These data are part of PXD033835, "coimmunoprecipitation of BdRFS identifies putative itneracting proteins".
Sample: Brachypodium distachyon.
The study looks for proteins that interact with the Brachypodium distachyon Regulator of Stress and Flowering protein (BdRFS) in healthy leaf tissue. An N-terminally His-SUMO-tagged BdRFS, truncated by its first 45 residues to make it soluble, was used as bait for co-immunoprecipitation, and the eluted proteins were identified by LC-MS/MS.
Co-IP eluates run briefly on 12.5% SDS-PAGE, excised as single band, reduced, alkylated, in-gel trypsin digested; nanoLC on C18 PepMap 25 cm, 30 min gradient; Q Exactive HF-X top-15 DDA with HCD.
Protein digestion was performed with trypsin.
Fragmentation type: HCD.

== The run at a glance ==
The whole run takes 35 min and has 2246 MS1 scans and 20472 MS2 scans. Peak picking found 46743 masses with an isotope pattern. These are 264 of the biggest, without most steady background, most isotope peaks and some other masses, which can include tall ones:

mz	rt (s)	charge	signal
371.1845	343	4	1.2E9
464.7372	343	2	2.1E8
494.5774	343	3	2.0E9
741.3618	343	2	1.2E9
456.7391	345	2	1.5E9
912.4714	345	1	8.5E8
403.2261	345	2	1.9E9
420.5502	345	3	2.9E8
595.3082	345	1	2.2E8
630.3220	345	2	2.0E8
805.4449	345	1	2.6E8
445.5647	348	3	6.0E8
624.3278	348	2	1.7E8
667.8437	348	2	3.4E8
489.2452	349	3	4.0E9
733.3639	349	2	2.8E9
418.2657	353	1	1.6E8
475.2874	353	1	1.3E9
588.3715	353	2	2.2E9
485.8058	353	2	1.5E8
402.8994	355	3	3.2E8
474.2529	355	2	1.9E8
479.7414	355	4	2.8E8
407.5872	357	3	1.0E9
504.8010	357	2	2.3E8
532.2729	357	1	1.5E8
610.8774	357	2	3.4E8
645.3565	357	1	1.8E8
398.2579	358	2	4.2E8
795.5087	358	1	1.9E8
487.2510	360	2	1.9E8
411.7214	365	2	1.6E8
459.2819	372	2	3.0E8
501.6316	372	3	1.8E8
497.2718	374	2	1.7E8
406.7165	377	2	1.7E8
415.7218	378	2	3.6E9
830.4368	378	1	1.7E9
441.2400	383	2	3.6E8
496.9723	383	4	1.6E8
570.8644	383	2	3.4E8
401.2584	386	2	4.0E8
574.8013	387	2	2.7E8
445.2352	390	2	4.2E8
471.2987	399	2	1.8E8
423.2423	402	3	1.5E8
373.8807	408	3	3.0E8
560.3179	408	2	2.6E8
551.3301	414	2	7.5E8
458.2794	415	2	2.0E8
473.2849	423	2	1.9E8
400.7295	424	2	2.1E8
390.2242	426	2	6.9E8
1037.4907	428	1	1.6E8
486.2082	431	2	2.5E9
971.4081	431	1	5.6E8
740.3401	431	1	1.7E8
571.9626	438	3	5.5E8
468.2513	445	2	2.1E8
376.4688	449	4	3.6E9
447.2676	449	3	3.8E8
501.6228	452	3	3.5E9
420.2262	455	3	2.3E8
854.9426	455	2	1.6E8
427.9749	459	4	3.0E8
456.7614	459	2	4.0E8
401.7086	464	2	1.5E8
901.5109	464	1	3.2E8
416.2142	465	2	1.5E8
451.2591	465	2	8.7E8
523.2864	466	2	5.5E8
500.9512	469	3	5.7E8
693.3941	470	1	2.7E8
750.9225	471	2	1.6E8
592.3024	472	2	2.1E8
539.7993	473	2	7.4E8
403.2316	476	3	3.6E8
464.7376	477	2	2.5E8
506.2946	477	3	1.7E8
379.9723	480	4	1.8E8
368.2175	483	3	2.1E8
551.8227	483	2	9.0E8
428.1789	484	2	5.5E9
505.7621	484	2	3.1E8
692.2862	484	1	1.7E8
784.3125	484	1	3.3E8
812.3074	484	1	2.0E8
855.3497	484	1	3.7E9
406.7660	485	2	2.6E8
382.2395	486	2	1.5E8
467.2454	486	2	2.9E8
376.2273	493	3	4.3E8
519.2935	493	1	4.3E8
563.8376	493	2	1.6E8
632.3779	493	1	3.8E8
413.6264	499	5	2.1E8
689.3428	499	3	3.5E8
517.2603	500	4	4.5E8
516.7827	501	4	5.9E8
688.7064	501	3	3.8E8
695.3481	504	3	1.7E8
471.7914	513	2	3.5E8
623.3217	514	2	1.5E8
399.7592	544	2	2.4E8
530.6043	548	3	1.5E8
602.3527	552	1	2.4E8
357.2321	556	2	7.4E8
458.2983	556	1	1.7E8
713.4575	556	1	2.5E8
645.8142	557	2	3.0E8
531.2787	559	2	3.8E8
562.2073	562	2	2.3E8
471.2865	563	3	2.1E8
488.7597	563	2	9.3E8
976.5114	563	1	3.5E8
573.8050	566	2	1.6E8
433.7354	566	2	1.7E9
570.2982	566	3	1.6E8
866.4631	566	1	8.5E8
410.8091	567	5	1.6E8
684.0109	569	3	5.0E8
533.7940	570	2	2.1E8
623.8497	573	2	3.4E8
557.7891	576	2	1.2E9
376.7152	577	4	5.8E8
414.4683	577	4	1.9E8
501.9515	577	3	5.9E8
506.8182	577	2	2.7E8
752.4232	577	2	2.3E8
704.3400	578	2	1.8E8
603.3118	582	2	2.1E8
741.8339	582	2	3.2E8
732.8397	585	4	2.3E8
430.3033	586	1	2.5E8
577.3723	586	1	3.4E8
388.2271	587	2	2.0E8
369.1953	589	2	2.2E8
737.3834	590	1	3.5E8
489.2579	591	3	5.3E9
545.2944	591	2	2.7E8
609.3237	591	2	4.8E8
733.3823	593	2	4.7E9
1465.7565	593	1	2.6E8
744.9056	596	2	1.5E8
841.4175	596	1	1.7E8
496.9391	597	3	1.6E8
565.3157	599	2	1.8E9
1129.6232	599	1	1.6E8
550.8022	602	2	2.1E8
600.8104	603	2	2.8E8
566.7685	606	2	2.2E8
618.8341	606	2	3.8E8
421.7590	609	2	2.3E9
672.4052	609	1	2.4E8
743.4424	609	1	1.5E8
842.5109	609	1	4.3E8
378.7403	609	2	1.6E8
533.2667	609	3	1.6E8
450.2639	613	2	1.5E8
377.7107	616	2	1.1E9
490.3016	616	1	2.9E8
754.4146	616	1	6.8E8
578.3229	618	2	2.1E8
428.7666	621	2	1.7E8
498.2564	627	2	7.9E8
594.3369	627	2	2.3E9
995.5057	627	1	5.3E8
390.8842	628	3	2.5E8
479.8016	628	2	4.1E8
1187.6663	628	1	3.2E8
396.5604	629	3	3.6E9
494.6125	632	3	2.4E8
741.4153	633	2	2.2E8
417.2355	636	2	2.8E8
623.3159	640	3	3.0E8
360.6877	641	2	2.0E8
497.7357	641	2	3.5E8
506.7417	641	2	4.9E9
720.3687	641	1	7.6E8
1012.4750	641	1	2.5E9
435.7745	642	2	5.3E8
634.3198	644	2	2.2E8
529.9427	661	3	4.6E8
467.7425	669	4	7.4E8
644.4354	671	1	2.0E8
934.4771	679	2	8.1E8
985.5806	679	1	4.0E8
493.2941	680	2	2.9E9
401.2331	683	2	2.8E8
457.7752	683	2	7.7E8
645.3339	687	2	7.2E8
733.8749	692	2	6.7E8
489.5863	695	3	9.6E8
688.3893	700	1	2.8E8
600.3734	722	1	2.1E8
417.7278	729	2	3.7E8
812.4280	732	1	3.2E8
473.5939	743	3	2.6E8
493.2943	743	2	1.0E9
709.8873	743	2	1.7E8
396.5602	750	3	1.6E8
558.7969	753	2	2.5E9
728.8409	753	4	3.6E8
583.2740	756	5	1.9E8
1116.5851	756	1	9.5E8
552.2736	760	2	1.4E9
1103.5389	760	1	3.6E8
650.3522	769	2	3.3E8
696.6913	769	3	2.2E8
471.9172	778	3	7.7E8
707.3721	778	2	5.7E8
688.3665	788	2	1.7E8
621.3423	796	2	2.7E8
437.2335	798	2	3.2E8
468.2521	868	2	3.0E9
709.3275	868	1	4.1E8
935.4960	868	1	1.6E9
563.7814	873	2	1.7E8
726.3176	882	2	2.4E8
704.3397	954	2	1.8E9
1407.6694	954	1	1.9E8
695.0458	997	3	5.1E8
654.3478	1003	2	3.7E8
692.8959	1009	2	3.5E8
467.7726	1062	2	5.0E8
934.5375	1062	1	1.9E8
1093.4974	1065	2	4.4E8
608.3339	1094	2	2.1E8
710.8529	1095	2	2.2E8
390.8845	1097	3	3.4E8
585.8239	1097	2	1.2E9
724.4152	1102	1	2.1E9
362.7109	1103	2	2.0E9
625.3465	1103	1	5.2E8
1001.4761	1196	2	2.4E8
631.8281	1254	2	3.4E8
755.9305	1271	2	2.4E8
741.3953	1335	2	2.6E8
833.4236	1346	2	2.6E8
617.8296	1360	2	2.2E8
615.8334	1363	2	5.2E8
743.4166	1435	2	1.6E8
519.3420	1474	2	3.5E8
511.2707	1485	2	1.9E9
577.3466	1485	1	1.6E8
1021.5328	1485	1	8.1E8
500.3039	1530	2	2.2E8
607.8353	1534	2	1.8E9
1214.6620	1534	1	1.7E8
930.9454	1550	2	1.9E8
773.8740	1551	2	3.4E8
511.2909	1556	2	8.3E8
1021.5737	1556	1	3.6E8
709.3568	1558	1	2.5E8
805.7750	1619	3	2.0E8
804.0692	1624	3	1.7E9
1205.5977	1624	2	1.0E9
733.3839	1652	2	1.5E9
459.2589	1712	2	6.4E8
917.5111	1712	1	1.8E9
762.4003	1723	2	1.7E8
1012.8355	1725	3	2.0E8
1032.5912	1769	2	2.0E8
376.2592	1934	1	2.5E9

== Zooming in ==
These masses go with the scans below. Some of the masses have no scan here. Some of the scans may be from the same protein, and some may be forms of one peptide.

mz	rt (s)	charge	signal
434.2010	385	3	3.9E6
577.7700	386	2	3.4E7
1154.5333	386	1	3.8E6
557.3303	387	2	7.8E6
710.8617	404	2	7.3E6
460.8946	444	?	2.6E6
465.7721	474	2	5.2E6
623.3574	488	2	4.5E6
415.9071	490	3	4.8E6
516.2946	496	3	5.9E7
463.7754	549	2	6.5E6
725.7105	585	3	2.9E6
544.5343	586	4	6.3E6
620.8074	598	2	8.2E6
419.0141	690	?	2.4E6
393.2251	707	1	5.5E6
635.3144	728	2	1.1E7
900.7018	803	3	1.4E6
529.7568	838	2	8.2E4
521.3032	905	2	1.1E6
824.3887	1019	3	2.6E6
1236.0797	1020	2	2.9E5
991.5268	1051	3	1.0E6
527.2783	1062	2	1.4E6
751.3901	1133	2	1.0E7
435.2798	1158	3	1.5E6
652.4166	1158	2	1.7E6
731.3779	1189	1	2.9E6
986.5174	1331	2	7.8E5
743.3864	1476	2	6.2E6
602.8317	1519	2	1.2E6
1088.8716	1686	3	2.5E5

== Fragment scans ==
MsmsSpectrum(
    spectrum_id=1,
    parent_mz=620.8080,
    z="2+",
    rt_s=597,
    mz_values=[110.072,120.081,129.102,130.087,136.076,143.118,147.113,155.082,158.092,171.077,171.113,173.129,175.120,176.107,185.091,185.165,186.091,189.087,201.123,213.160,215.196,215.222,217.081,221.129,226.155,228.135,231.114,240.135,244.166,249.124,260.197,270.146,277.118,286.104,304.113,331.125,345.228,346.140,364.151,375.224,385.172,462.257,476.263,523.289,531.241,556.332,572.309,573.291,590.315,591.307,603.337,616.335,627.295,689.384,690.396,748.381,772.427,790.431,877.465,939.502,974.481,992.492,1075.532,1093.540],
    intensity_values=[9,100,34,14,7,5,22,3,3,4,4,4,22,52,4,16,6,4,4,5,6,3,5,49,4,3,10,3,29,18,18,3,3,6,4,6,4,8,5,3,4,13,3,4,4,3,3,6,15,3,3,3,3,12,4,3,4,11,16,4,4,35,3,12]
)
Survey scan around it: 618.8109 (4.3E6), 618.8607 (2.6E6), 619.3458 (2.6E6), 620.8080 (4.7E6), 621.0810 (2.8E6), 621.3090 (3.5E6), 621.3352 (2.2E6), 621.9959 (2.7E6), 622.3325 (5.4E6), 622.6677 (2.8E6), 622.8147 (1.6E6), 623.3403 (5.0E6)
Best candidate: FTDSTVQSDIK - 99%
Source protein: Uncharacterized protein (LOC100843308, I1IHD0)
Interpreted peaks: 120.08 is immonium F | 221.13 is a2 | 992.49 is y9 | 129.10 is y1-H2O | 147.11 is y1 | 249.12 is b2 | 260.20 is y2 | 877.47 is y8 | 590.32 is y5 | 130.09 is y1-NH3 | 462.26 is y4 | 689.38 is y6 | 1093.54 is y10 | 790.43 is y7 | 231.11 is b2-H2O | 346.14 is b3-H2O | 286.10 is TDS-H2O internal | 331.13 is QSD internal | 573.29 is y5-NH3 | 217.08 is TD internal | 364.15 is b3 | 201.12 is TV internal | 173.13 is TV-CO internal | 171.08 is ST-H2O internal | 304.11 is TDS internal | 974.48 is y9-H2O | 772.43 is y7-H2O | 189.09 is ST internal | 375.22 is y3 | 228.14 is VQ internal | 572.31 is y5-H2O | 1075.53 is y10-H2O

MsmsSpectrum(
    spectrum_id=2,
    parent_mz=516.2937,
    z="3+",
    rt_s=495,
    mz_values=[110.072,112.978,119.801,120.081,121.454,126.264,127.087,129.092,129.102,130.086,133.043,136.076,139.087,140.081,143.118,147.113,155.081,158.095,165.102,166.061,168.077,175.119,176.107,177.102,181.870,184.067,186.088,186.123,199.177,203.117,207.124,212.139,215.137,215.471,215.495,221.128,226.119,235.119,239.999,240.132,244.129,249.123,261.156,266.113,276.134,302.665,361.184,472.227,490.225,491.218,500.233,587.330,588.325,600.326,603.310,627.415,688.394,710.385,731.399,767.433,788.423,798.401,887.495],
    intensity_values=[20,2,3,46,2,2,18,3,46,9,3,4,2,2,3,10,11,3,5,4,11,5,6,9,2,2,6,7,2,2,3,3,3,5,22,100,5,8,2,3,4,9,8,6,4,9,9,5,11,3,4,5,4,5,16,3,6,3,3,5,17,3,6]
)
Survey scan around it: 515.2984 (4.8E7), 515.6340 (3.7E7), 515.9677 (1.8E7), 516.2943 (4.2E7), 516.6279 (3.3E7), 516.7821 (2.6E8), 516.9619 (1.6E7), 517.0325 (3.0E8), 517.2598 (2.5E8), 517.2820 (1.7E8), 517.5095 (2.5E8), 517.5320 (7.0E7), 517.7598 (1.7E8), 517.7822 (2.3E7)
Best candidate: none found

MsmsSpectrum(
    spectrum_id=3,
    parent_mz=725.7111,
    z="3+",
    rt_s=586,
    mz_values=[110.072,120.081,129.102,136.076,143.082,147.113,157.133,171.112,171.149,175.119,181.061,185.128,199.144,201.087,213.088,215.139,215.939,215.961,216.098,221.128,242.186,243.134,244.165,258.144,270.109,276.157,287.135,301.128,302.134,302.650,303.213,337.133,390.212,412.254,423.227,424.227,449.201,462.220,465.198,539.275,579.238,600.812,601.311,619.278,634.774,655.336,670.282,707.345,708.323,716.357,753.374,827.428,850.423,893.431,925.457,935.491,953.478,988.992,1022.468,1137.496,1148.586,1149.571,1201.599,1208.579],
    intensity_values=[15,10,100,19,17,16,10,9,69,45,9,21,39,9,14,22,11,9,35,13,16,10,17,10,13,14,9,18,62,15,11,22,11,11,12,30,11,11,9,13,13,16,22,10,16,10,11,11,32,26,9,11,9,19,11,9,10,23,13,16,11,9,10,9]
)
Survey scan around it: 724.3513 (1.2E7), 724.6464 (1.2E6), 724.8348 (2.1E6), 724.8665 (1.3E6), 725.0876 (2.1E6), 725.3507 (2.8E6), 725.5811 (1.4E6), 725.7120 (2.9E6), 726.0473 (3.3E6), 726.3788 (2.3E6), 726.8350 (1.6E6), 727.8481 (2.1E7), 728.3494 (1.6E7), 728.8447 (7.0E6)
Best candidate: VVAGPGDKPM[+15.9949]INVQYKGEEK - 90%
Source protein: Uncharacterized protein (LOC100843308, I1IHD0)
Interpreted peaks: 129.10 is y1-H2O | 171.15 is a2 | 199.14 is b2 | 988.99 is y18²⁺ | 136.08 is immonium Y | 147.11 is y1 | 242.19 is a3 | 276.16 is y2 | 270.11 is PGD internal | 462.22 is y4 | 258.14 is y2-H2O | 953.48 is y17²⁺ | 753.37 is y6

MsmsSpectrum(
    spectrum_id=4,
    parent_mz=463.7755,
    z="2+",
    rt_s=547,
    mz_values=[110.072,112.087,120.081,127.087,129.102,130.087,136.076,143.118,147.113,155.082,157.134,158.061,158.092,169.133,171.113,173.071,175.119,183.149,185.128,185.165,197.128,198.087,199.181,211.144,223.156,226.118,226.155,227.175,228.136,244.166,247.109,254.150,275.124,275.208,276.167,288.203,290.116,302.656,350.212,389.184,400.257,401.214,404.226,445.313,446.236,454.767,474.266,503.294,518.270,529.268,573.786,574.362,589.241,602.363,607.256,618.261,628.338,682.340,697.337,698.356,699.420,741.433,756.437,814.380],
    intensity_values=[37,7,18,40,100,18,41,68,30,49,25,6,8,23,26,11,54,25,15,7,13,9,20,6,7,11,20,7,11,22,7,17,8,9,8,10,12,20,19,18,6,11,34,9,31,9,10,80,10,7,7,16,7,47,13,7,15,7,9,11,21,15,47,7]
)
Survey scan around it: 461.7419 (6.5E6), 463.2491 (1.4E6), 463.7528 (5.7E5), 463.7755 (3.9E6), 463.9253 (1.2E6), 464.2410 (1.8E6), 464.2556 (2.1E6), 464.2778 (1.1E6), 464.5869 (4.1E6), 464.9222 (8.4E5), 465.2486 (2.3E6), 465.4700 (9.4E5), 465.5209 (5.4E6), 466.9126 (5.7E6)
Best candidate: GLGPVVQTR - 99%
Source protein: C2 NT-type domain-containing protein (LOC100830146, I1ISM4)
Interpreted peaks: 503.29 is y4 | 143.12 is a2 | 175.12 is y1 | 756.44 is y7 | 602.36 is y5 | 404.23 is y3 | 171.11 is b2 | 699.42 is y6 | 350.21 is y6²⁺ | 254.15 is GPV internal | 228.14 is b3 | 454.77 is precursor-H2O²⁺ | 158.09 is y1-NH3 | 276.17 is y2 | 112.09 is immonium R-NH3

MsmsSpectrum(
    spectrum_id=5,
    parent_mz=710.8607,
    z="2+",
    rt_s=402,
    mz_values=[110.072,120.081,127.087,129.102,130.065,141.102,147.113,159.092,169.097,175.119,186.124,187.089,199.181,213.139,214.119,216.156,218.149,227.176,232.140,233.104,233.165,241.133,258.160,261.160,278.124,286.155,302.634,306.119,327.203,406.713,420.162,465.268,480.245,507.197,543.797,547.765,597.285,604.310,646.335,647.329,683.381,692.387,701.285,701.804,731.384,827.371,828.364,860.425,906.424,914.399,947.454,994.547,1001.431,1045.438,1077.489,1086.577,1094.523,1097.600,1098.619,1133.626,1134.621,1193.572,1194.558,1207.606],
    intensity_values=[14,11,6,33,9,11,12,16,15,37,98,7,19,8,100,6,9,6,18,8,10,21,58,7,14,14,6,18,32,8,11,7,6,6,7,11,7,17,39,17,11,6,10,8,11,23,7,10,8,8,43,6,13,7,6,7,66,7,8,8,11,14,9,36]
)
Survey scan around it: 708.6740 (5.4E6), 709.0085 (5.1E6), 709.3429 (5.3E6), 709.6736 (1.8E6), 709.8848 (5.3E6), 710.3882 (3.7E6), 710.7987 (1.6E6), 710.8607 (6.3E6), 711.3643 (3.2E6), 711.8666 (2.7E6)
Best candidate: NVIFSENENAKR - 99%
Source protein: 4-alpha-glucanotransferase (LOC100845971, I1GRF8)
Interpreted peaks: 214.12 is b2 | 186.12 is a2 | 1094.52 is y9 | 947.45 is y8 | 175.12 is y1 | 1207.61 is y10 | 327.20 is b3 | 604.31 is y10²⁺ | 547.77 is y9²⁺ | 120.08 is immonium F | 731.38 is y6 | 233.17 is IF-CO internal | 860.43 is y7 | 261.16 is IF internal | 1077.49 is y9-NH3

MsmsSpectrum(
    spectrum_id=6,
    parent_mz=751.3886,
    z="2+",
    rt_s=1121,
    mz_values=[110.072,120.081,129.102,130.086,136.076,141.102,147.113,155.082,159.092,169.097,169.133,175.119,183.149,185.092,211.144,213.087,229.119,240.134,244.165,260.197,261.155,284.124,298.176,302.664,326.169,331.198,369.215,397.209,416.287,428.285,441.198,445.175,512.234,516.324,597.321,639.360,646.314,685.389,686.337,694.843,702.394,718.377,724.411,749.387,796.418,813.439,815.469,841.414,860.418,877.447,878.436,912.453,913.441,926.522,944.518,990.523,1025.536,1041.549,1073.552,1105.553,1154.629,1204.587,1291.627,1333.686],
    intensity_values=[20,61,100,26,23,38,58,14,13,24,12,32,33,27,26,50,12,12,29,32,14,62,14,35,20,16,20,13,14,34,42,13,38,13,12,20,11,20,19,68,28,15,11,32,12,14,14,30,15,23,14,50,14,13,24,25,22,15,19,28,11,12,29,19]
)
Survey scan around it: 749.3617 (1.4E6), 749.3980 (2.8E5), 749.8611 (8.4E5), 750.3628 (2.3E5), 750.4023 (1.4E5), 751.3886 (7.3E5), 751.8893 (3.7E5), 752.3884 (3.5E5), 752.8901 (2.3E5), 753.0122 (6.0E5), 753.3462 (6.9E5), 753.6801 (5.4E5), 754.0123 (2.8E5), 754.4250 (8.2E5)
Best candidate: APDLDIQGM[+15.9949]EGVIK - 99%
Source protein: Ferredoxin thioredoxin reductase alpha chain domain-containing protein (LOC100826761, I1IBY2)
Interpreted peaks: 129.10 is y1-H2O | 284.12 is b3 | 147.11 is y1 | 441.20 is PDLD internal | 512.23 is b5 | 141.10 is a2 | 749.39 is y7 | 260.20 is y2 | 1105.55 is y10 | 130.09 is y1-NH3 | 990.52 is y9 | 169.10 is b2 | 877.45 is y8 | 326.17 is PDL internal | 369.22 is a4 | 685.39 is y7-CH4SO | 860.42 is y8-NH3 | 416.29 is y4 | 397.21 is b4
Likely also present: IPSMEEIADRVNK [z=2] - 211.14 is b2 | 261.16 is y2 | 298.18 is b3 | 516.32 is y4 | 702.39 is y6 | 815.47 is y7 | 944.52 is y8 | 1073.55 is y9 | 1291.63 is y11

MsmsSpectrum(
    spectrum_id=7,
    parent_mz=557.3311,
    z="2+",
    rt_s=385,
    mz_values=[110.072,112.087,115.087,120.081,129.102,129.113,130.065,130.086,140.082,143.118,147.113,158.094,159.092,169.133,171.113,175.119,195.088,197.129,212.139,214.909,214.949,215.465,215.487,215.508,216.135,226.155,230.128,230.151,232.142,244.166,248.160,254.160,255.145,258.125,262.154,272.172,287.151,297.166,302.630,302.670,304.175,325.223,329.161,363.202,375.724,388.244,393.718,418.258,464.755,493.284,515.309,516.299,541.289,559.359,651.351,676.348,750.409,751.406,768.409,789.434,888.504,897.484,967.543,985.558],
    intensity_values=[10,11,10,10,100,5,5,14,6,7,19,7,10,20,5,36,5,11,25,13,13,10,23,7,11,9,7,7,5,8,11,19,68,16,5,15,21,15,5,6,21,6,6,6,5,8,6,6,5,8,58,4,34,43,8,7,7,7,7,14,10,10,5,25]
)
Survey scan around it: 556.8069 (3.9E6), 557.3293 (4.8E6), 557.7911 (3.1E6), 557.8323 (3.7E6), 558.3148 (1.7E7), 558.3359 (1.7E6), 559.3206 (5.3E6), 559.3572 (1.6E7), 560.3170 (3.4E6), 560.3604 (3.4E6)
Best candidate: KPVIEGELTK - 99%
Source protein: Eukaryotic translation initiation factor 3 subunit A (LOC100837986, I1HBH6)
Interpreted peaks: 129.10 is y1-H2O | 985.56 is y9 | 304.18 is b6-NH3²⁺ | 147.11 is y1 | 789.43 is y7 | 130.09 is y1-NH3 | 248.16 is y2 | 888.50 is y8 | 226.16 is b2 | 493.28 is y9²⁺ | 230.15 is y2-H2O | 676.35 is y6 | 325.22 is b3 | 967.54 is b9

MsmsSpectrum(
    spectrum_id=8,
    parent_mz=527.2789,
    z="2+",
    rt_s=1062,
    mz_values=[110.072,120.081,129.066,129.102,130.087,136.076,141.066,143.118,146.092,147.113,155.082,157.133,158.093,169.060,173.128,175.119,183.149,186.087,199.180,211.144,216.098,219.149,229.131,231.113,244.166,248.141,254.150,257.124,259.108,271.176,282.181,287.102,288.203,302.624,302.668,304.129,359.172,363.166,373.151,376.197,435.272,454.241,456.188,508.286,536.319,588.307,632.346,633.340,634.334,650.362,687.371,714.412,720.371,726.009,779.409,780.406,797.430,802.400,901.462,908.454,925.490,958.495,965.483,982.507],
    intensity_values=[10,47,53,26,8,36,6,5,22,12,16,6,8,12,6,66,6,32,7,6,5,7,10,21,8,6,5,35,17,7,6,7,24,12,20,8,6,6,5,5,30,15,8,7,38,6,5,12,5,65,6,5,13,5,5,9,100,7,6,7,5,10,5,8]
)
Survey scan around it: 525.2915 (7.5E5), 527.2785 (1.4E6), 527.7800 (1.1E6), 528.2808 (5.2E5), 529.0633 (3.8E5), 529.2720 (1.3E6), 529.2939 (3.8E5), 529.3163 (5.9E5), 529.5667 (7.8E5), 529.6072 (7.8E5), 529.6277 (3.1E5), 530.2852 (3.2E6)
Best candidate: AGQFNTFIR - 99%
Source protein: FAS1 domain-containing protein (LOC100823450, I1HB11)
Interpreted peaks: 797.43 is y6 | 175.12 is y1 | 650.36 is y5 | 129.07 is b2 | 120.08 is immonium F | 536.32 is y4 | 257.12 is b3 | 186.09 is GQ internal | 435.27 is y3 | 288.20 is y2 | 454.24 is y7-H2O²⁺ | 633.34 is y5-NH3 | 229.13 is a3 | 780.41 is y6-NH3 | 158.09 is y1-NH3 | 982.51 is y8 | 271.18 is y2-NH3 | 363.17 is FNT internal | 216.10 is NT internal | 632.35 is y5-H2O | 965.48 is y8-NH3 | 925.49 is y7

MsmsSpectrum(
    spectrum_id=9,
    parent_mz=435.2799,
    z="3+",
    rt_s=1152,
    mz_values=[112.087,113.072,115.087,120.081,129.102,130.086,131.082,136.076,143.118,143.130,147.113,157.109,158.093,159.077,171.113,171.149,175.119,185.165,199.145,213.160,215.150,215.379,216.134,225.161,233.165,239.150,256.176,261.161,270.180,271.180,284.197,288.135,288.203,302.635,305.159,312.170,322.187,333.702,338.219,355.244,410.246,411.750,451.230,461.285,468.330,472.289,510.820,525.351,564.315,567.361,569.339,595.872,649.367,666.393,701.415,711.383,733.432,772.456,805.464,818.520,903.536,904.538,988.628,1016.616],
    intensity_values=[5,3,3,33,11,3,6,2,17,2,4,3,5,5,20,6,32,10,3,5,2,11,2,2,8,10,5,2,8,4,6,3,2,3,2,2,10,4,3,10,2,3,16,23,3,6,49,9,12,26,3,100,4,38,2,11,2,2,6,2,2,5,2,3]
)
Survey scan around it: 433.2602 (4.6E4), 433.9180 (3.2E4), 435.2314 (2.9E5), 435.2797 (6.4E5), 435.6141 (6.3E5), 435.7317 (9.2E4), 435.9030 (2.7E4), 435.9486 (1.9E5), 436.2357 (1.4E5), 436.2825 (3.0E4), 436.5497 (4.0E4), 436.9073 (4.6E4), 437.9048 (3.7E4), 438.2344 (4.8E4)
Best candidate: LGIVVRPPPSLR - 99%
Source protein: Large ribosomal subunit protein uL29c (LOC100822960, I1IF27)
Interpreted peaks: 595.87 is y11²⁺ | 510.82 is y9²⁺ | 666.39 is y6 | 175.12 is y1 | 567.36 is y10²⁺ | 461.29 is y8²⁺ | 171.11 is b2 | 143.12 is a2 | 185.17 is IV-CO internal | 355.24 is VVR internal | 270.18 is GIV internal | 171.15 is VV-CO internal | 284.20 is b3 | 805.46 is y7-NH3 | 472.29 is y4 | 904.54 is y8-NH3 | 112.09 is immonium R-NH3 | 158.09 is y1-NH3 | 256.18 is VR internal | 213.16 is IV internal | 333.70 is y6²⁺ | 649.37 is y6-NH3 | 271.18 is y2-NH3 | 569.34 is y5 | 199.15 is VV internal | 1016.62 is b10 | 157.11 is y1-H2O | 411.75 is y7²⁺ | 468.33 is IVVR internal | 988.63 is a10 | 288.20 is y2

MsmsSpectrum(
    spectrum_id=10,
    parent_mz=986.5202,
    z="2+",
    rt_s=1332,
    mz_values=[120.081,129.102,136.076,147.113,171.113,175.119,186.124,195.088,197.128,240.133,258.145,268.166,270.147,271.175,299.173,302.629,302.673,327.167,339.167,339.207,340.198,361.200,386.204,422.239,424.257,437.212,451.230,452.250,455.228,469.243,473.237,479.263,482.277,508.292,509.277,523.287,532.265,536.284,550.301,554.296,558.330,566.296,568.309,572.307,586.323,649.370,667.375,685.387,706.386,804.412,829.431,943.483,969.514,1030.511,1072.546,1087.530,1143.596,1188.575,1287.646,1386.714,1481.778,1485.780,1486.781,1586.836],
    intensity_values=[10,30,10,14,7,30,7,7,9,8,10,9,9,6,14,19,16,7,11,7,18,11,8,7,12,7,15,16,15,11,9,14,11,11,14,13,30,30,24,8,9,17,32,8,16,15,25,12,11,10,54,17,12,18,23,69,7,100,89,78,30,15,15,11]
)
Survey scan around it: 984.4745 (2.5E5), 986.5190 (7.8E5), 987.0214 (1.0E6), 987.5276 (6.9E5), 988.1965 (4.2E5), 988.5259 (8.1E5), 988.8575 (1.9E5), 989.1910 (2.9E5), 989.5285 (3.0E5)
Best candidate: LGAGSTVVVTGSNPSIGNWR - 99%
Source protein: 4-alpha-glucanotransferase (LOC100845971, I1GRF8)
Interpreted peaks: 1188.58 is y11 | 1287.65 is y12 | 1386.71 is y13 | 1087.53 is y10 | 829.43 is y7 | 568.31 is b7-H2O | 532.27 is y4 | 175.12 is y1 | 667.38 is b8-H2O | 1030.51 is y9 | 943.48 is y8 | 586.32 is b7 | 1486.78 is y14 M+1 | 1485.78 is y14 | 299.17 is b4 | 685.39 is b8 | 469.24 is b6-H2O | 1586.84 is y15 | 361.20 is y2 | 258.15 is VTG internal | 240.13 is VTG-H2O internal | 386.20 is b5 | 171.11 is b2 | 1143.60 is b13 | 271.18 is a4

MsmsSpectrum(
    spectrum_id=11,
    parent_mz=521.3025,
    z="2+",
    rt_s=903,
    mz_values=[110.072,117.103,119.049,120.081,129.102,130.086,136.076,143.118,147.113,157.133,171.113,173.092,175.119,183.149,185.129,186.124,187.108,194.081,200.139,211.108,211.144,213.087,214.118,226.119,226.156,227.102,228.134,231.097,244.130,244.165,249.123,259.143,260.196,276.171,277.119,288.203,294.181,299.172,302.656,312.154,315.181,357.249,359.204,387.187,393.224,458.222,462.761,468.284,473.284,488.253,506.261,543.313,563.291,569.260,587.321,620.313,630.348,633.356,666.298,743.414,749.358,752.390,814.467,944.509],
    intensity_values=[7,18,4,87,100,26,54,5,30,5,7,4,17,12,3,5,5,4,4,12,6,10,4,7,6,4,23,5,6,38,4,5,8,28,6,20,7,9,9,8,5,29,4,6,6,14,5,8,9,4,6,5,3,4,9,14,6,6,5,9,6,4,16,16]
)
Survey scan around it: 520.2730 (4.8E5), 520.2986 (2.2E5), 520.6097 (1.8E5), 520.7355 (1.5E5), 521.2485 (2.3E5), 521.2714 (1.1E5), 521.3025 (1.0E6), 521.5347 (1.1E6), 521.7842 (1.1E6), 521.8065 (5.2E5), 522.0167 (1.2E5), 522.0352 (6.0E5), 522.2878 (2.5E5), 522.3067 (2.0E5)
Best candidate: VQALSDAIPK - 99%
Source protein: 4-alpha-glucanotransferase (LOC100845971, I1GRF8)
Interpreted peaks: 129.10 is y1-H2O | 244.17 is y2 | 147.11 is y1 | 357.25 is y3 | 130.09 is y1-NH3 | 228.13 is b2 | 814.47 is y8 | 211.11 is b2-NH3 | 299.17 is b3 | 630.35 is y6 | 226.16 is y2-H2O | 387.19 is ALSD internal | 543.31 is y5 | 462.76 is y9-H2O²⁺ | 200.14 is a2

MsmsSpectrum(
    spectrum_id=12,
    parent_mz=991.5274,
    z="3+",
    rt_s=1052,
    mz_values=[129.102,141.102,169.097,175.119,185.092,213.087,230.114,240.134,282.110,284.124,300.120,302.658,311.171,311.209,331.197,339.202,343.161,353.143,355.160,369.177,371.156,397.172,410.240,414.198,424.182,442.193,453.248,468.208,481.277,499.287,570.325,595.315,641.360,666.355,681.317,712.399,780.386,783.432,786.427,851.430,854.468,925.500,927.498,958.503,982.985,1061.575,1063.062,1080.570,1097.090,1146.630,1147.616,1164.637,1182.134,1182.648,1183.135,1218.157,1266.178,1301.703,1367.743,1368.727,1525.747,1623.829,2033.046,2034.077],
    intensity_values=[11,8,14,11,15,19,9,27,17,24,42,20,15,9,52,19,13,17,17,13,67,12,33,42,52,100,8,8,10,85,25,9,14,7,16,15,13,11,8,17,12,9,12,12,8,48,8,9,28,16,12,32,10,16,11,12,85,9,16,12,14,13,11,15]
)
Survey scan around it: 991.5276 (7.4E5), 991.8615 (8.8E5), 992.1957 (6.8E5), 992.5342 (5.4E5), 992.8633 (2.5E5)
Best candidate: SPDAAPAAVAPPAREPPAAAPAAAAAAAAPAPSK - 99%
Source protein: Eukaryotic translation initiation factor 3 subunit A (LOC100837986, I1HBH6)
Interpreted peaks: 442.19 is b5 | 499.29 is y5 | 1266.18 is y29²⁺ | 371.16 is b4 | 331.20 is y3 | 424.18 is b5-H2O | 1061.58 is y24²⁺ | 414.20 is a5 | 300.12 is b3 | 410.24 is PAAVA internal | 1164.64 is y14 | 1097.09 is y25²⁺ | 240.13 is AAP internal | 570.33 is y6 | 284.12 is PDA internal | 213.09 is PD internal | 339.20 is PAAV internal | 355.16 is PDAA internal | 851.43 is b10 | 353.14 is b4-H2O | 282.11 is b3-H2O | 681.32 is b8 | 1146.63 is y26²⁺ | 712.40 is y8 | 185.09 is b2 | 311.17 is AAPA internal | 641.36 is y7 | 169.10 is AP internal | 780.39 is b9 | 343.16 is a4 | 1147.62 is y14-NH3 | 854.47 is y10 | 129.10 is y1-H2O | 783.43 is y9 | 481.28 is y5-H2O | 1182.13 is y27²⁺ | 1301.70 is y30²⁺ | 925.50 is y11 | 141.10 is AP-CO internal | 453.25 is PAAAAA internal | 786.43 is y19²⁺

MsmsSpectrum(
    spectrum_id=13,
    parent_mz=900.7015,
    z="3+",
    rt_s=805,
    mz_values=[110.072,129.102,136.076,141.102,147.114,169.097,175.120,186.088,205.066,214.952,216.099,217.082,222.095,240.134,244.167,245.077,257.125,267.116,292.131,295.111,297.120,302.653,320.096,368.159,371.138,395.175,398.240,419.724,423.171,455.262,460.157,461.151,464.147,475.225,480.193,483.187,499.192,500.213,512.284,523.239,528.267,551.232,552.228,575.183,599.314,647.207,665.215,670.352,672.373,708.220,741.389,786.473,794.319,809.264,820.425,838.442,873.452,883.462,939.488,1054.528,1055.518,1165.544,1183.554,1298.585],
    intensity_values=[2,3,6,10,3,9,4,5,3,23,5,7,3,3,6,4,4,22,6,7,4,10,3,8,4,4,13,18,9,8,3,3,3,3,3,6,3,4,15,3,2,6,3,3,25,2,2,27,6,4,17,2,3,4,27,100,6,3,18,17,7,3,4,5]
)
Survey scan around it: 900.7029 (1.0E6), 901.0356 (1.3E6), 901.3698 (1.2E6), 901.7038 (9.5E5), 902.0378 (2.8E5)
Best candidate: MYQGAGADM[+15.9949]EGSGMDEDTPAASGGPGPK - 70% or MYQGAGADMEGSGM[+15.9949]DEDTPAASGGPGPK - 30%
Positional isomers that this scan does not fully resolve.
Source protein: Uncharacterized protein (LOC100843308, I1IHD0)
Interpreted peaks under the best match: 838.44 is y10 | 670.35 is y8 | 820.43 is y10-H2O | 599.31 is y7 | 267.12 is a2 | 419.72 is y10²⁺ | 939.49 is y11 | 741.39 is y9 | 512.28 is y6 | 398.24 is y4 | 141.10 is PA-CO internal | 169.10 is PA internal | 423.17 is b3 | 455.26 is y5 | 295.11 is b2 | 217.08 is DT internal | 292.13 is YQ internal | 551.23 is b5 | 136.08 is immonium Y | 244.17 is y2 | 1298.59 is y14 | 216.10 is ASG internal | 186.09 is QG internal | 257.13 is QGA internal | 395.18 is a3 | 1183.55 is y13 | 245.08 is DE internal | 129.10 is y1-H2O | 240.13 is PAA internal | 461.15 is DEDT internal | 480.19 is b4 | 794.32 is b8 | 1165.54 is y13-H2O | 147.11 is y1

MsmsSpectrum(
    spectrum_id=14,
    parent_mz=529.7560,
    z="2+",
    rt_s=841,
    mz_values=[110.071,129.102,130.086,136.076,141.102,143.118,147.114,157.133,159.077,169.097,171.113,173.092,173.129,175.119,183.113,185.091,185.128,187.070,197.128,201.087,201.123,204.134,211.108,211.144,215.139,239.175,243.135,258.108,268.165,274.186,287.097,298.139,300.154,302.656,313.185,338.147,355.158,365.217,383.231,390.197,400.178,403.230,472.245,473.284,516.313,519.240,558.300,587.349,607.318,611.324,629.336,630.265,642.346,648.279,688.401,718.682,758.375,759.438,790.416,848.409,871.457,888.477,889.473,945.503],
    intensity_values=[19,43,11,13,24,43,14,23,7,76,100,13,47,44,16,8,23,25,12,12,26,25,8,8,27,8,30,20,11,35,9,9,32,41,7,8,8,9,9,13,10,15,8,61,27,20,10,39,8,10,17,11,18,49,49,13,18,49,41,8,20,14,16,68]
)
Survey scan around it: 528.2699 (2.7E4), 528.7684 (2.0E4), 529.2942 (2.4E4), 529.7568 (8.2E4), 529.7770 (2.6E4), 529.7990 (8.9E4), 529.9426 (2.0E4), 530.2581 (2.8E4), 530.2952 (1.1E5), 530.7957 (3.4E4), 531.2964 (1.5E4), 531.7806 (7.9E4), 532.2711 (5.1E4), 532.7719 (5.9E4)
Best candidate: [-17.0265]-QVSIEEGEGK - 90%
Source protein: Uncharacterized protein (LOC100823113, I1GU86)
Interpreted peaks: 648.28 is y6 | 129.10 is y1-H2O | 204.13 is y2 | 519.24 is y5 | 183.11 is a2 | 147.11 is y1 | 390.20 is y4 | 130.09 is y1-NH3 | 630.27 is y6-H2O | 298.14 is b3 | 211.11 is b2 | 848.41 is y8
Likely also present: IGEATALEVR [z=2] - 171.11 is b2 | 175.12 is y1 | 274.19 is y2 | 300.15 is b3 | 403.23 is y3 | 516.31 is y4 | 587.35 is y5 | 688.40 is y6 | 759.44 is y7 | 888.48 is y8 | 945.50 is y9

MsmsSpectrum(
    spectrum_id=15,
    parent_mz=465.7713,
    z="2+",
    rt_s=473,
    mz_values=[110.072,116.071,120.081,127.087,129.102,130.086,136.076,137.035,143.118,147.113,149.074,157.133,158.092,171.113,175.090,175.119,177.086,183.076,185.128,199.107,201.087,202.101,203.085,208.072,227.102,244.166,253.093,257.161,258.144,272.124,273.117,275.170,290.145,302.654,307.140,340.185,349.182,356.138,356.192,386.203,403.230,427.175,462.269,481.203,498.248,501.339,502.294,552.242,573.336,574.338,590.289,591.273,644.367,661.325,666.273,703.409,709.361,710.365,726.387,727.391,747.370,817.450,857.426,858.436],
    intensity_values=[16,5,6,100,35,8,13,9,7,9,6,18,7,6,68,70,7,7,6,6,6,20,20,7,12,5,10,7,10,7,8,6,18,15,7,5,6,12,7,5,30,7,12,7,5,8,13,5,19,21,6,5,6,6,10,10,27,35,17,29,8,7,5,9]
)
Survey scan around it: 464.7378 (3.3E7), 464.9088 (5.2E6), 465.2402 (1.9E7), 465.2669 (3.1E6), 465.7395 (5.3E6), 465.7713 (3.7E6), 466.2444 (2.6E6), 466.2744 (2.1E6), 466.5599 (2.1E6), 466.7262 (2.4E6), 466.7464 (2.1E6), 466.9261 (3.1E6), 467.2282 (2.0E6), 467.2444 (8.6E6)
Best candidate: INQLISSR - 90%
Source protein: Eukaryotic translation initiation factor 3 subunit A (LOC100837986, I1HBH6)
Interpreted peaks: 175.12 is y1 | 462.27 is y4 | 703.41 is y6 | 158.09 is y1-NH3 | 356.19 is b3 | 817.45 is y7 | 349.18 is y3
Likely also present: AM[+15.9949]HAVIDR [z=2] - 290.15 is y2 | 356.14 is b3 | 403.23 is y3 | 427.18 is b4 | 502.29 is y4 | 573.34 is y5 | 857.43 is y7

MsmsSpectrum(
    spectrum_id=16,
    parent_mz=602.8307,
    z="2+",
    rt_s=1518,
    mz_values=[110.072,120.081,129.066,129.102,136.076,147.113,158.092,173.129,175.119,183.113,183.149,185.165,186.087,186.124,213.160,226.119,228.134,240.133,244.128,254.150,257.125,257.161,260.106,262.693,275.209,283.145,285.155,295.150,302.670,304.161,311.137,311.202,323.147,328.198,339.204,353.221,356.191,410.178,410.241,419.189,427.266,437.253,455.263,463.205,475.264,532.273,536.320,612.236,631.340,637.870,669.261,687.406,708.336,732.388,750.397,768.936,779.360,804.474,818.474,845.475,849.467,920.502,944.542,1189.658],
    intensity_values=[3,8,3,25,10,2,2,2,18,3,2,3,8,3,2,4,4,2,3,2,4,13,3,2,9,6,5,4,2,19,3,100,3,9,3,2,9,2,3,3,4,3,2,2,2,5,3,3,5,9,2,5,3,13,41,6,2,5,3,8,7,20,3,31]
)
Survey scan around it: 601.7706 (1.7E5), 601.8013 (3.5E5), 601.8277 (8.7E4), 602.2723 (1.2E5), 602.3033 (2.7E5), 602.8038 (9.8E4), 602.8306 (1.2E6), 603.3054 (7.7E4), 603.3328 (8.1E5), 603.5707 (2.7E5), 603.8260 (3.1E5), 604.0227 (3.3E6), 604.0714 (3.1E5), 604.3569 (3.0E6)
Best candidate: GAGVAVPMFSIR - 99%
Source protein: 4-alpha-glucanotransferase (LOC100845971, I1GRF8)
Interpreted peaks: 750.40 is y6 | 920.50 is y8 | 175.12 is y1 | 257.16 is a4 | 732.39 is y6-H2O | 356.19 is b5 | 328.20 is a5 | 120.08 is immonium F | 186.09 is b3 | 849.47 is y7 | 285.16 is b4 | 228.13 is AGV internal | 427.27 is a6 | 437.25 is b6-H2O | 129.07 is b2 | 158.09 is a3 | 455.26 is b6
Likely also present: AGGHSSDGKQSVLDKVITVLDER [z=4] - 304.16 is y2 | 323.15 is b4 | 410.18 is b5 | 419.19 is y3 | 532.27 is y4 | 612.24 is b7 | 631.34 is y5 | 669.26 is b8 | 845.48 is y7 | 944.54 is y8

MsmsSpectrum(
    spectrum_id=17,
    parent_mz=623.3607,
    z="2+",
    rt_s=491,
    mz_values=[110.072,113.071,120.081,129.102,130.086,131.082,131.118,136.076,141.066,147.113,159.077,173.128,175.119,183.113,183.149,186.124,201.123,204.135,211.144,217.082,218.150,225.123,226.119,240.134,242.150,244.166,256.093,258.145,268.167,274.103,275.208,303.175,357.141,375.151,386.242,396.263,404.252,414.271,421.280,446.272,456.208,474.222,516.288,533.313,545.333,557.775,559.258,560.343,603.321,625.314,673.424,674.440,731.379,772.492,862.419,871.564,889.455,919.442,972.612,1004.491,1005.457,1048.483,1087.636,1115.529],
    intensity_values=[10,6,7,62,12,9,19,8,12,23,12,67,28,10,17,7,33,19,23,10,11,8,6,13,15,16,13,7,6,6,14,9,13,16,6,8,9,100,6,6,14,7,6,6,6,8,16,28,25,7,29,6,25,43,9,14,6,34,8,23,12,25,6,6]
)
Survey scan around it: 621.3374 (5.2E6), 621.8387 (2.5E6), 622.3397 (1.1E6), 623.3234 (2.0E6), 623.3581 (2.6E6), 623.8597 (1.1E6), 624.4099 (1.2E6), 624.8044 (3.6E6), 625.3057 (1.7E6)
Best candidate: GTDTVVLGVEKK - 99%
Source protein: Proteasome subunit alpha type (LOC100832386, I1IS98)
Interpreted peaks: 129.10 is y1-H2O | 772.49 is y7 | 673.42 is y6 | 560.34 is y5 | 147.11 is y1 | 375.15 is b4 | 871.56 is y8 | 456.21 is b5-H2O | 275.21 is y2 | 256.09 is b3-H2O | 357.14 is b4-H2O | 130.09 is y1-NH3 | 141.07 is b2-H2O | 159.08 is b2 | 404.25 is y3 | 131.08 is a2 | 972.61 is y9 | 474.22 is b5 | 274.10 is b3 | 1087.64 is y10 | 386.24 is y3-H2O

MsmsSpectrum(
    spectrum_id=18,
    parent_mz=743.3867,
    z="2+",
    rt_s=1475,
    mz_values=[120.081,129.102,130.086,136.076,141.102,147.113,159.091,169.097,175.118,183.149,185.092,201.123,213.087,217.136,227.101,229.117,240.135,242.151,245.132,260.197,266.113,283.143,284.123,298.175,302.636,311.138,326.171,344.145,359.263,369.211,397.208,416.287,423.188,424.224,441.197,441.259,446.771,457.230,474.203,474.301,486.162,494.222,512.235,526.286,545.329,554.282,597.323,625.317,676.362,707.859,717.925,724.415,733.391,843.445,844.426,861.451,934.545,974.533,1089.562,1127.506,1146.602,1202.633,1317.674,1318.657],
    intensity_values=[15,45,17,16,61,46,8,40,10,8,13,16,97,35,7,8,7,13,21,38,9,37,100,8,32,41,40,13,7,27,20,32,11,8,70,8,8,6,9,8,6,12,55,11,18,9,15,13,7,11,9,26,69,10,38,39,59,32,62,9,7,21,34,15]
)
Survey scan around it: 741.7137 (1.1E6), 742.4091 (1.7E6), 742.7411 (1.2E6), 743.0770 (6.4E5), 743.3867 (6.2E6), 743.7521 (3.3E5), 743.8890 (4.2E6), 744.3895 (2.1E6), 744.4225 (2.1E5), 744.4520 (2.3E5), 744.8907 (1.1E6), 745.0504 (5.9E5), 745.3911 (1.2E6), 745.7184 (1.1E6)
Against scan 6, this peptide measures about 16.00 Da lighter. The peaks in common include that scan's b2, b3, b4, b5, y1, y2 and y4. Shifted by that mass: that scan's y7 to 733.39, y8 to 861.45, y9 to 974.53, y10 to 1089.56.
Best candidate: APDLDIQGMEGVIK - 99%
Source protein: Ferredoxin thioredoxin reductase alpha chain domain-containing protein (LOC100826761, I1IBY2)
Interpreted peaks: 284.12 is b3 | 213.09 is PD internal | 441.20 is PDLD internal | 733.39 is y7 | 1089.56 is y10 | 141.10 is a2 | 512.24 is b5 | 147.11 is y1 | 129.10 is y1-H2O | 169.10 is b2 | 326.17 is PDL internal | 861.45 is y8 | 844.43 is y8-NH3 | 260.20 is y2 | 1317.67 is y12 | 416.29 is y4 | 974.53 is y9 | 369.21 is a4 | 1202.63 is y11 | 397.21 is b4 | 545.33 is y5 | 130.09 is y1-NH3 | 201.12 is DL-CO internal | 597.32 is a6 | 185.09 is PD-CO internal | 344.15 is DLD internal | 242.15 is IQ internal | 625.32 is b6 | 494.22 is b5-H2O | 707.86 is y13²⁺ | 843.45 is y8-H2O | 1127.51 is b11 | 554.28 is PDLDI internal | 266.11 is b3-H2O | 229.12 is DL internal | 676.36 is y6 | 359.26 is y3 | 457.23 is DLDI internal

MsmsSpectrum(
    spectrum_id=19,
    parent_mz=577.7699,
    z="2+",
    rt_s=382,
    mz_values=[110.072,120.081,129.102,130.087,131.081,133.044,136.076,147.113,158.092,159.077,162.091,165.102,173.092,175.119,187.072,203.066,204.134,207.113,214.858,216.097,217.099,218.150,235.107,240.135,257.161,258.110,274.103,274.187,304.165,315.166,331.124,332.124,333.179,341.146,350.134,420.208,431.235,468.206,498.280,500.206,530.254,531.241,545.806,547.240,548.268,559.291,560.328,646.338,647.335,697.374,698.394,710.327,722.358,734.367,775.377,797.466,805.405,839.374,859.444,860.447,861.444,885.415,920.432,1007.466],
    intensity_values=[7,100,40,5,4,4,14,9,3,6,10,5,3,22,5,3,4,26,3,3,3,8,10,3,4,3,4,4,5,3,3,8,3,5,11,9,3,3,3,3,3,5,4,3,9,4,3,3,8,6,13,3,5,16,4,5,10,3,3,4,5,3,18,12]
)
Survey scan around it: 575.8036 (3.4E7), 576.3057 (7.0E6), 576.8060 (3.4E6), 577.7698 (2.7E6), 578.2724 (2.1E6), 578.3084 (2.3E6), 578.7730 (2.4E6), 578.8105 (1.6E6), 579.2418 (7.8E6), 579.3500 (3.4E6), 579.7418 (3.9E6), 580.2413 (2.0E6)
Best candidate: FSDASVQSDAK - 99%
Source protein: a variant or close relative of Uncharacterized protein (LOC100843308, I1IHD0)
Interpreted peaks: 120.08 is immonium F | 129.10 is y1-H2O | 207.11 is a2 | 920.43 is y9 | 734.37 is y7 | 1007.47 is y10 | 350.13 is b3 | 805.41 is y8 | 235.11 is b2 | 147.11 is y1 | 548.27 is y5 | 420.21 is y4 | 332.12 is b3-H2O | 647.34 is y6 | 218.15 is y2 | 159.08 is AS internal | 187.07 is DA internal | 130.09 is y1-NH3 | 531.24 is y5-NH3 | 274.10 is SDA internal | 131.08 is AS-CO internal | 217.10 is b2-H2O | 333.18 is y3 | 315.17 is y3-H2O | 203.07 is SD internal | 216.10 is QS internal | 530.25 is y5-H2O | 331.12 is QSD internal

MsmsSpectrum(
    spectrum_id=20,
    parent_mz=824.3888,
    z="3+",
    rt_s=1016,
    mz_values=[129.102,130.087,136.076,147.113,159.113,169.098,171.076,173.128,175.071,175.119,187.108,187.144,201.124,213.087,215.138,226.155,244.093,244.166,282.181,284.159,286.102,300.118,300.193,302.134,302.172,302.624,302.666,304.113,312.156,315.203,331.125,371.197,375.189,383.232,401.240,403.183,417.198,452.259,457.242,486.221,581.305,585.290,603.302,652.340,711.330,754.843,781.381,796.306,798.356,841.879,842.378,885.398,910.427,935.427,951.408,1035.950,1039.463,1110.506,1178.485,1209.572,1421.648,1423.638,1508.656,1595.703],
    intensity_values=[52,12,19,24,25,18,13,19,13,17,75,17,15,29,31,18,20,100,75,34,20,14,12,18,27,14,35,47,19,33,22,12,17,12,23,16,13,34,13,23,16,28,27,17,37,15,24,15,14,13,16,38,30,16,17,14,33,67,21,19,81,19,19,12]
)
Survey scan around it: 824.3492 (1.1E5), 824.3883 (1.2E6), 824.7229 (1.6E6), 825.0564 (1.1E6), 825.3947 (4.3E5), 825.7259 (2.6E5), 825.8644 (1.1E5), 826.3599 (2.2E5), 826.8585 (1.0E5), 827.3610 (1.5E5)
Best candidate: VSLTSDVSSSSPDVAEEEAEHAPK - 99%
Source protein: Ferredoxin thioredoxin reductase alpha chain domain-containing protein (LOC100826761, I1IBY2)
Interpreted peaks: 244.17 is y2 | 1421.65 is y13 | 282.18 is b3-H2O | 187.11 is b2 | 1110.51 is y10 | 129.10 is y1-H2O | 304.11 is TSD internal | 885.40 is y17²⁺ | 711.33 is y13²⁺ | 284.16 is SLT-H2O internal | 452.26 is y4 | 1039.46 is y9 | 315.20 is y3 | 215.14 is LT internal | 910.43 is y8 | 213.09 is PD internal | 585.29 is b6-H2O | 302.17 is SLT internal | 603.30 is b6 | 159.11 is a2 | 147.11 is y1 | 781.38 is y7 | 401.24 is b4 | 286.10 is TSD-H2O internal | 1209.57 is y11 | 173.13 is SL-CO internal | 312.16 is PDV internal | 302.13 is SDV internal | 226.16 is y2-H2O | 169.10 is b2-H2O | 652.34 is y6 | 187.14 is LT-CO internal | 581.31 is y5 | 403.18 is TSDV internal | 842.38 is y16²⁺ M+1 | 754.84 is y14²⁺ | 201.12 is SL internal | 300.12 is SPD internal | 798.36 is y15²⁺ | 1035.95 is y20²⁺ | 417.20 is LTSD internal | 175.07 is SS internal | 841.88 is y16²⁺ | 383.23 is b4-H2O | 300.19 is b3 | 1595.70 is y15 | 130.09 is y1-NH3

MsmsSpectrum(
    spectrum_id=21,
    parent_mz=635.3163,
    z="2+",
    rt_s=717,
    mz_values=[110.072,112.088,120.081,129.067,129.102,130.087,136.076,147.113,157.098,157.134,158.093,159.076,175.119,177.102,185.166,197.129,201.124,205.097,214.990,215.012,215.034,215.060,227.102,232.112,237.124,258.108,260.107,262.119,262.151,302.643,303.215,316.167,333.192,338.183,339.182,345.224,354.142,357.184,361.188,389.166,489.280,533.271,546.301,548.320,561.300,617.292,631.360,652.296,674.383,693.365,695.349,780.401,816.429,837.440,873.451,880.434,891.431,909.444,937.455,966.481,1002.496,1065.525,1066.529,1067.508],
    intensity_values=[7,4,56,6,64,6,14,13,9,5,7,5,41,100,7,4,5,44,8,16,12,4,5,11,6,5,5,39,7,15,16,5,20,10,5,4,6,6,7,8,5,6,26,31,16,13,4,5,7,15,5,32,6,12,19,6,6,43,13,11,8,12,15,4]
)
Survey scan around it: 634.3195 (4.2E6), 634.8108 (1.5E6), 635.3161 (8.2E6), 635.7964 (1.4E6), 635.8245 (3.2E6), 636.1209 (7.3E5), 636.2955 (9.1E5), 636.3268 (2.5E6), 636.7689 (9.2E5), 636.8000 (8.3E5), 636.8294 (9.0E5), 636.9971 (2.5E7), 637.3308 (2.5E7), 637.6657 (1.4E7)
Best candidate: GFGVESFGADRK - 99%
Source protein: Pyruvate dehydrogenase E1 component subunit alpha (LOC100841947, I1IFG3)
Interpreted peaks: 177.10 is a2 | 129.10 is y1-H2O | 120.08 is immonium F | 205.10 is b2 | 909.44 is y8 | 262.12 is b3 | 780.40 is y7 | 546.30 is y5 | 333.19 is a4 | 303.22 is y2 | 693.37 is y6 | 1066.53 is y10 M+1 | 147.11 is y1 | 1065.53 is y10 | 338.18 is y6-H2O²⁺ | 157.10 is GV internal | 361.19 is b4 | 891.43 is y8-H2O | 533.27 is y10²⁺ | 130.09 is y1-NH3 | 129.07 is GA internal | 489.28 is y4 | 112.09 is immonium R-NH3

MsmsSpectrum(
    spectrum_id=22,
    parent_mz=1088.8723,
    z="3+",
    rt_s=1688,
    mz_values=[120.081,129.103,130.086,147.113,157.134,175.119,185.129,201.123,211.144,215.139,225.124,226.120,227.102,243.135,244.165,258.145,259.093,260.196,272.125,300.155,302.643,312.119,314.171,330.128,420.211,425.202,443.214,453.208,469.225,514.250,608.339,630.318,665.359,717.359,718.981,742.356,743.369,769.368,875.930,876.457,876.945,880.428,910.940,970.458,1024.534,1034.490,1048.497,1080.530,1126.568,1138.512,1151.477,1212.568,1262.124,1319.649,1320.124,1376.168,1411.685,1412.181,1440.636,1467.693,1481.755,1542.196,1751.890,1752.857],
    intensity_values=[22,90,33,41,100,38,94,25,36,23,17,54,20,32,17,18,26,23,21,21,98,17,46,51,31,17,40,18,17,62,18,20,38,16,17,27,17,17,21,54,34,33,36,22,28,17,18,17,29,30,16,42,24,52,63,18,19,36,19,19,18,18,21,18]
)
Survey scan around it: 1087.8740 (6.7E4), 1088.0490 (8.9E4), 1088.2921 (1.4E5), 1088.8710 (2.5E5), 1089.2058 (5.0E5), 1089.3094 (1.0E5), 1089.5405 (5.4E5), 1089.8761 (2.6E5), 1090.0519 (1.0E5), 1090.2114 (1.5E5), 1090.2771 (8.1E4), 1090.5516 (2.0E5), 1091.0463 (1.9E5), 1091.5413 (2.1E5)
Best candidate: ALEEALDVEDLEADKRPEDLMLSYVSGEK - 99%
Source protein: Eukaryotic translation initiation factor 3 subunit A (LOC100837986, I1HBH6)
Interpreted peaks: 157.13 is a2 | 185.13 is b2 | 129.10 is y1-H2O | 514.25 is b5 | 876.46 is y15²⁺ | 1319.65 is y23²⁺ | 330.13 is EEA internal | 314.17 is b3 | 1212.57 is y21²⁺ | 147.11 is y1 | 443.21 is b4 | 1412.18 is y25²⁺ M+1 | 130.09 is y1-NH3 | 243.14 is LE internal | 420.21 is y4 | 1126.57 is y10 | 742.36 is b7 | 259.09 is EE internal | 201.12 is LS internal | 1262.12 is y22²⁺ | 215.14 is LE-CO internal | 970.46 is b9 | 300.16 is ALD internal | 1751.89 is y15 | 227.10 is PE internal | 1467.69 is y13 | 1411.69 is y25²⁺ | 258.15 is y2-H2O | 1376.17 is y24²⁺ | 769.37 is y7 | 425.20 is b4-H2O | 225.12 is LE-H2O internal | 312.12 is EEA-H2O internal

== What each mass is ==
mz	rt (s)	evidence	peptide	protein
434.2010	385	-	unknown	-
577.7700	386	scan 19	FSDASVQSDAK	a variant or close relative of Uncharacterized protein (I1IHD0)
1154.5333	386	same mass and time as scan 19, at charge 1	FSDASVQSDAK	a variant or close relative of Uncharacterized protein (I1IHD0)
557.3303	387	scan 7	KPVIEGELTK	Eukaryotic translation initiation factor 3 subunit A (I1HBH6)
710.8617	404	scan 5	NVIFSENENAKR	4-alpha-glucanotransferase (I1GRF8)
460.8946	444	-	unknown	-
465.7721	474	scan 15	INQLISSR	Eukaryotic translation initiation factor 3 subunit A (I1HBH6)
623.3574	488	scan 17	GTDTVVLGVEKK	Proteasome subunit alpha type (I1IS98)
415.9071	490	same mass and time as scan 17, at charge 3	GTDTVVLGVEKK	Proteasome subunit alpha type (I1IS98)
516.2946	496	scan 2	unknown	-
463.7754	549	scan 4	GLGPVVQTR	C2 NT-type domain-containing protein (I1ISM4)
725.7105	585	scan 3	VVAGPGDKPM[+15.9949]INVQYKGEEK	Uncharacterized protein (I1IHD0)
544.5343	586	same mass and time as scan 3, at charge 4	VVAGPGDKPM[+15.9949]INVQYKGEEK	Uncharacterized protein (I1IHD0)
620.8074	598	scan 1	FTDSTVQSDIK	Uncharacterized protein (I1IHD0)
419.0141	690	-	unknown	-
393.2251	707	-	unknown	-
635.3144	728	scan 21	GFGVESFGADRK	Pyruvate dehydrogenase E1 component subunit alpha (I1IFG3)
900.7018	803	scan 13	MYQGAGADM[+15.9949]EGSGMDEDTPAASGGPGPK (site uncertain)	Uncharacterized protein (I1IHD0)
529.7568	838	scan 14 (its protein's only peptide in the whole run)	[-17.0265]-QVSIEEGEGK	Uncharacterized protein (I1GU86) (rests on one peptide)
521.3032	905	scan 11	VQALSDAIPK	4-alpha-glucanotransferase (I1GRF8)
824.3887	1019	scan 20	VSLTSDVSSSSPDVAEEEAEHAPK	Ferredoxin thioredoxin reductase alpha chain domain-containing protein (I1IBY2)
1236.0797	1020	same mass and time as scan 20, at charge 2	VSLTSDVSSSSPDVAEEEAEHAPK	Ferredoxin thioredoxin reductase alpha chain domain-containing protein (I1IBY2)
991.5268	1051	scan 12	SPDAAPAAVAPPAREPPAAAPAAAAAAAAPAPSK	Eukaryotic translation initiation factor 3 subunit A (I1HBH6)
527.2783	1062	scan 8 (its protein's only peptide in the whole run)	AGQFNTFIR	FAS1 domain-containing protein (I1HB11) (rests on one peptide)
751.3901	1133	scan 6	APDLDIQGM[+15.9949]EGVIK	Ferredoxin thioredoxin reductase alpha chain domain-containing protein (I1IBY2)
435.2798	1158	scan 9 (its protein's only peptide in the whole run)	LGIVVRPPPSLR	Large ribosomal subunit protein uL29c (I1IF27) (rests on one peptide)
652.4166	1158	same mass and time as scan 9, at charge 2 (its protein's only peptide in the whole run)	LGIVVRPPPSLR	Large ribosomal subunit protein uL29c (I1IF27) (rests on one peptide)
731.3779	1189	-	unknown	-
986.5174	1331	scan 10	LGAGSTVVVTGSNPSIGNWR	4-alpha-glucanotransferase (I1GRF8)
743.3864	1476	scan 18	APDLDIQGMEGVIK	Ferredoxin thioredoxin reductase alpha chain domain-containing protein (I1IBY2)
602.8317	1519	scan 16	GAGVAVPMFSIR	4-alpha-glucanotransferase (I1GRF8)
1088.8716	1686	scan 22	ALEEALDVEDLEADKRPEDLMLSYVSGEK	Eukaryotic translation initiation factor 3 subunit A (I1HBH6)

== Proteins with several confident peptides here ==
- Scans 1, 3, 13 and 19: 4 peptides of Uncharacterized protein (LOC100843308, I1IHD0) or of its close relatives.
- Scans 5, 10, 11 and 16: 4 peptides of 4-alpha-glucanotransferase (LOC100845971, I1GRF8). These scans cover residues 123-134, 161-180, 254-265 and 328-337 of its 929 residues.
- Scans 6, 18 and 20: 2 peptides of Ferredoxin thioredoxin reductase alpha chain domain-containing protein (LOC100826761, I1IBY2). These scans cover residues 50-73 and 92-105 of its 154 residues.
- Scans 7, 12, 15 and 22: 4 peptides of Eukaryotic translation initiation factor 3 subunit A (LOC100837986, I1HBH6). These scans cover residues 109-137, 647-656, 773-780 and 864-897 of its 983 residues.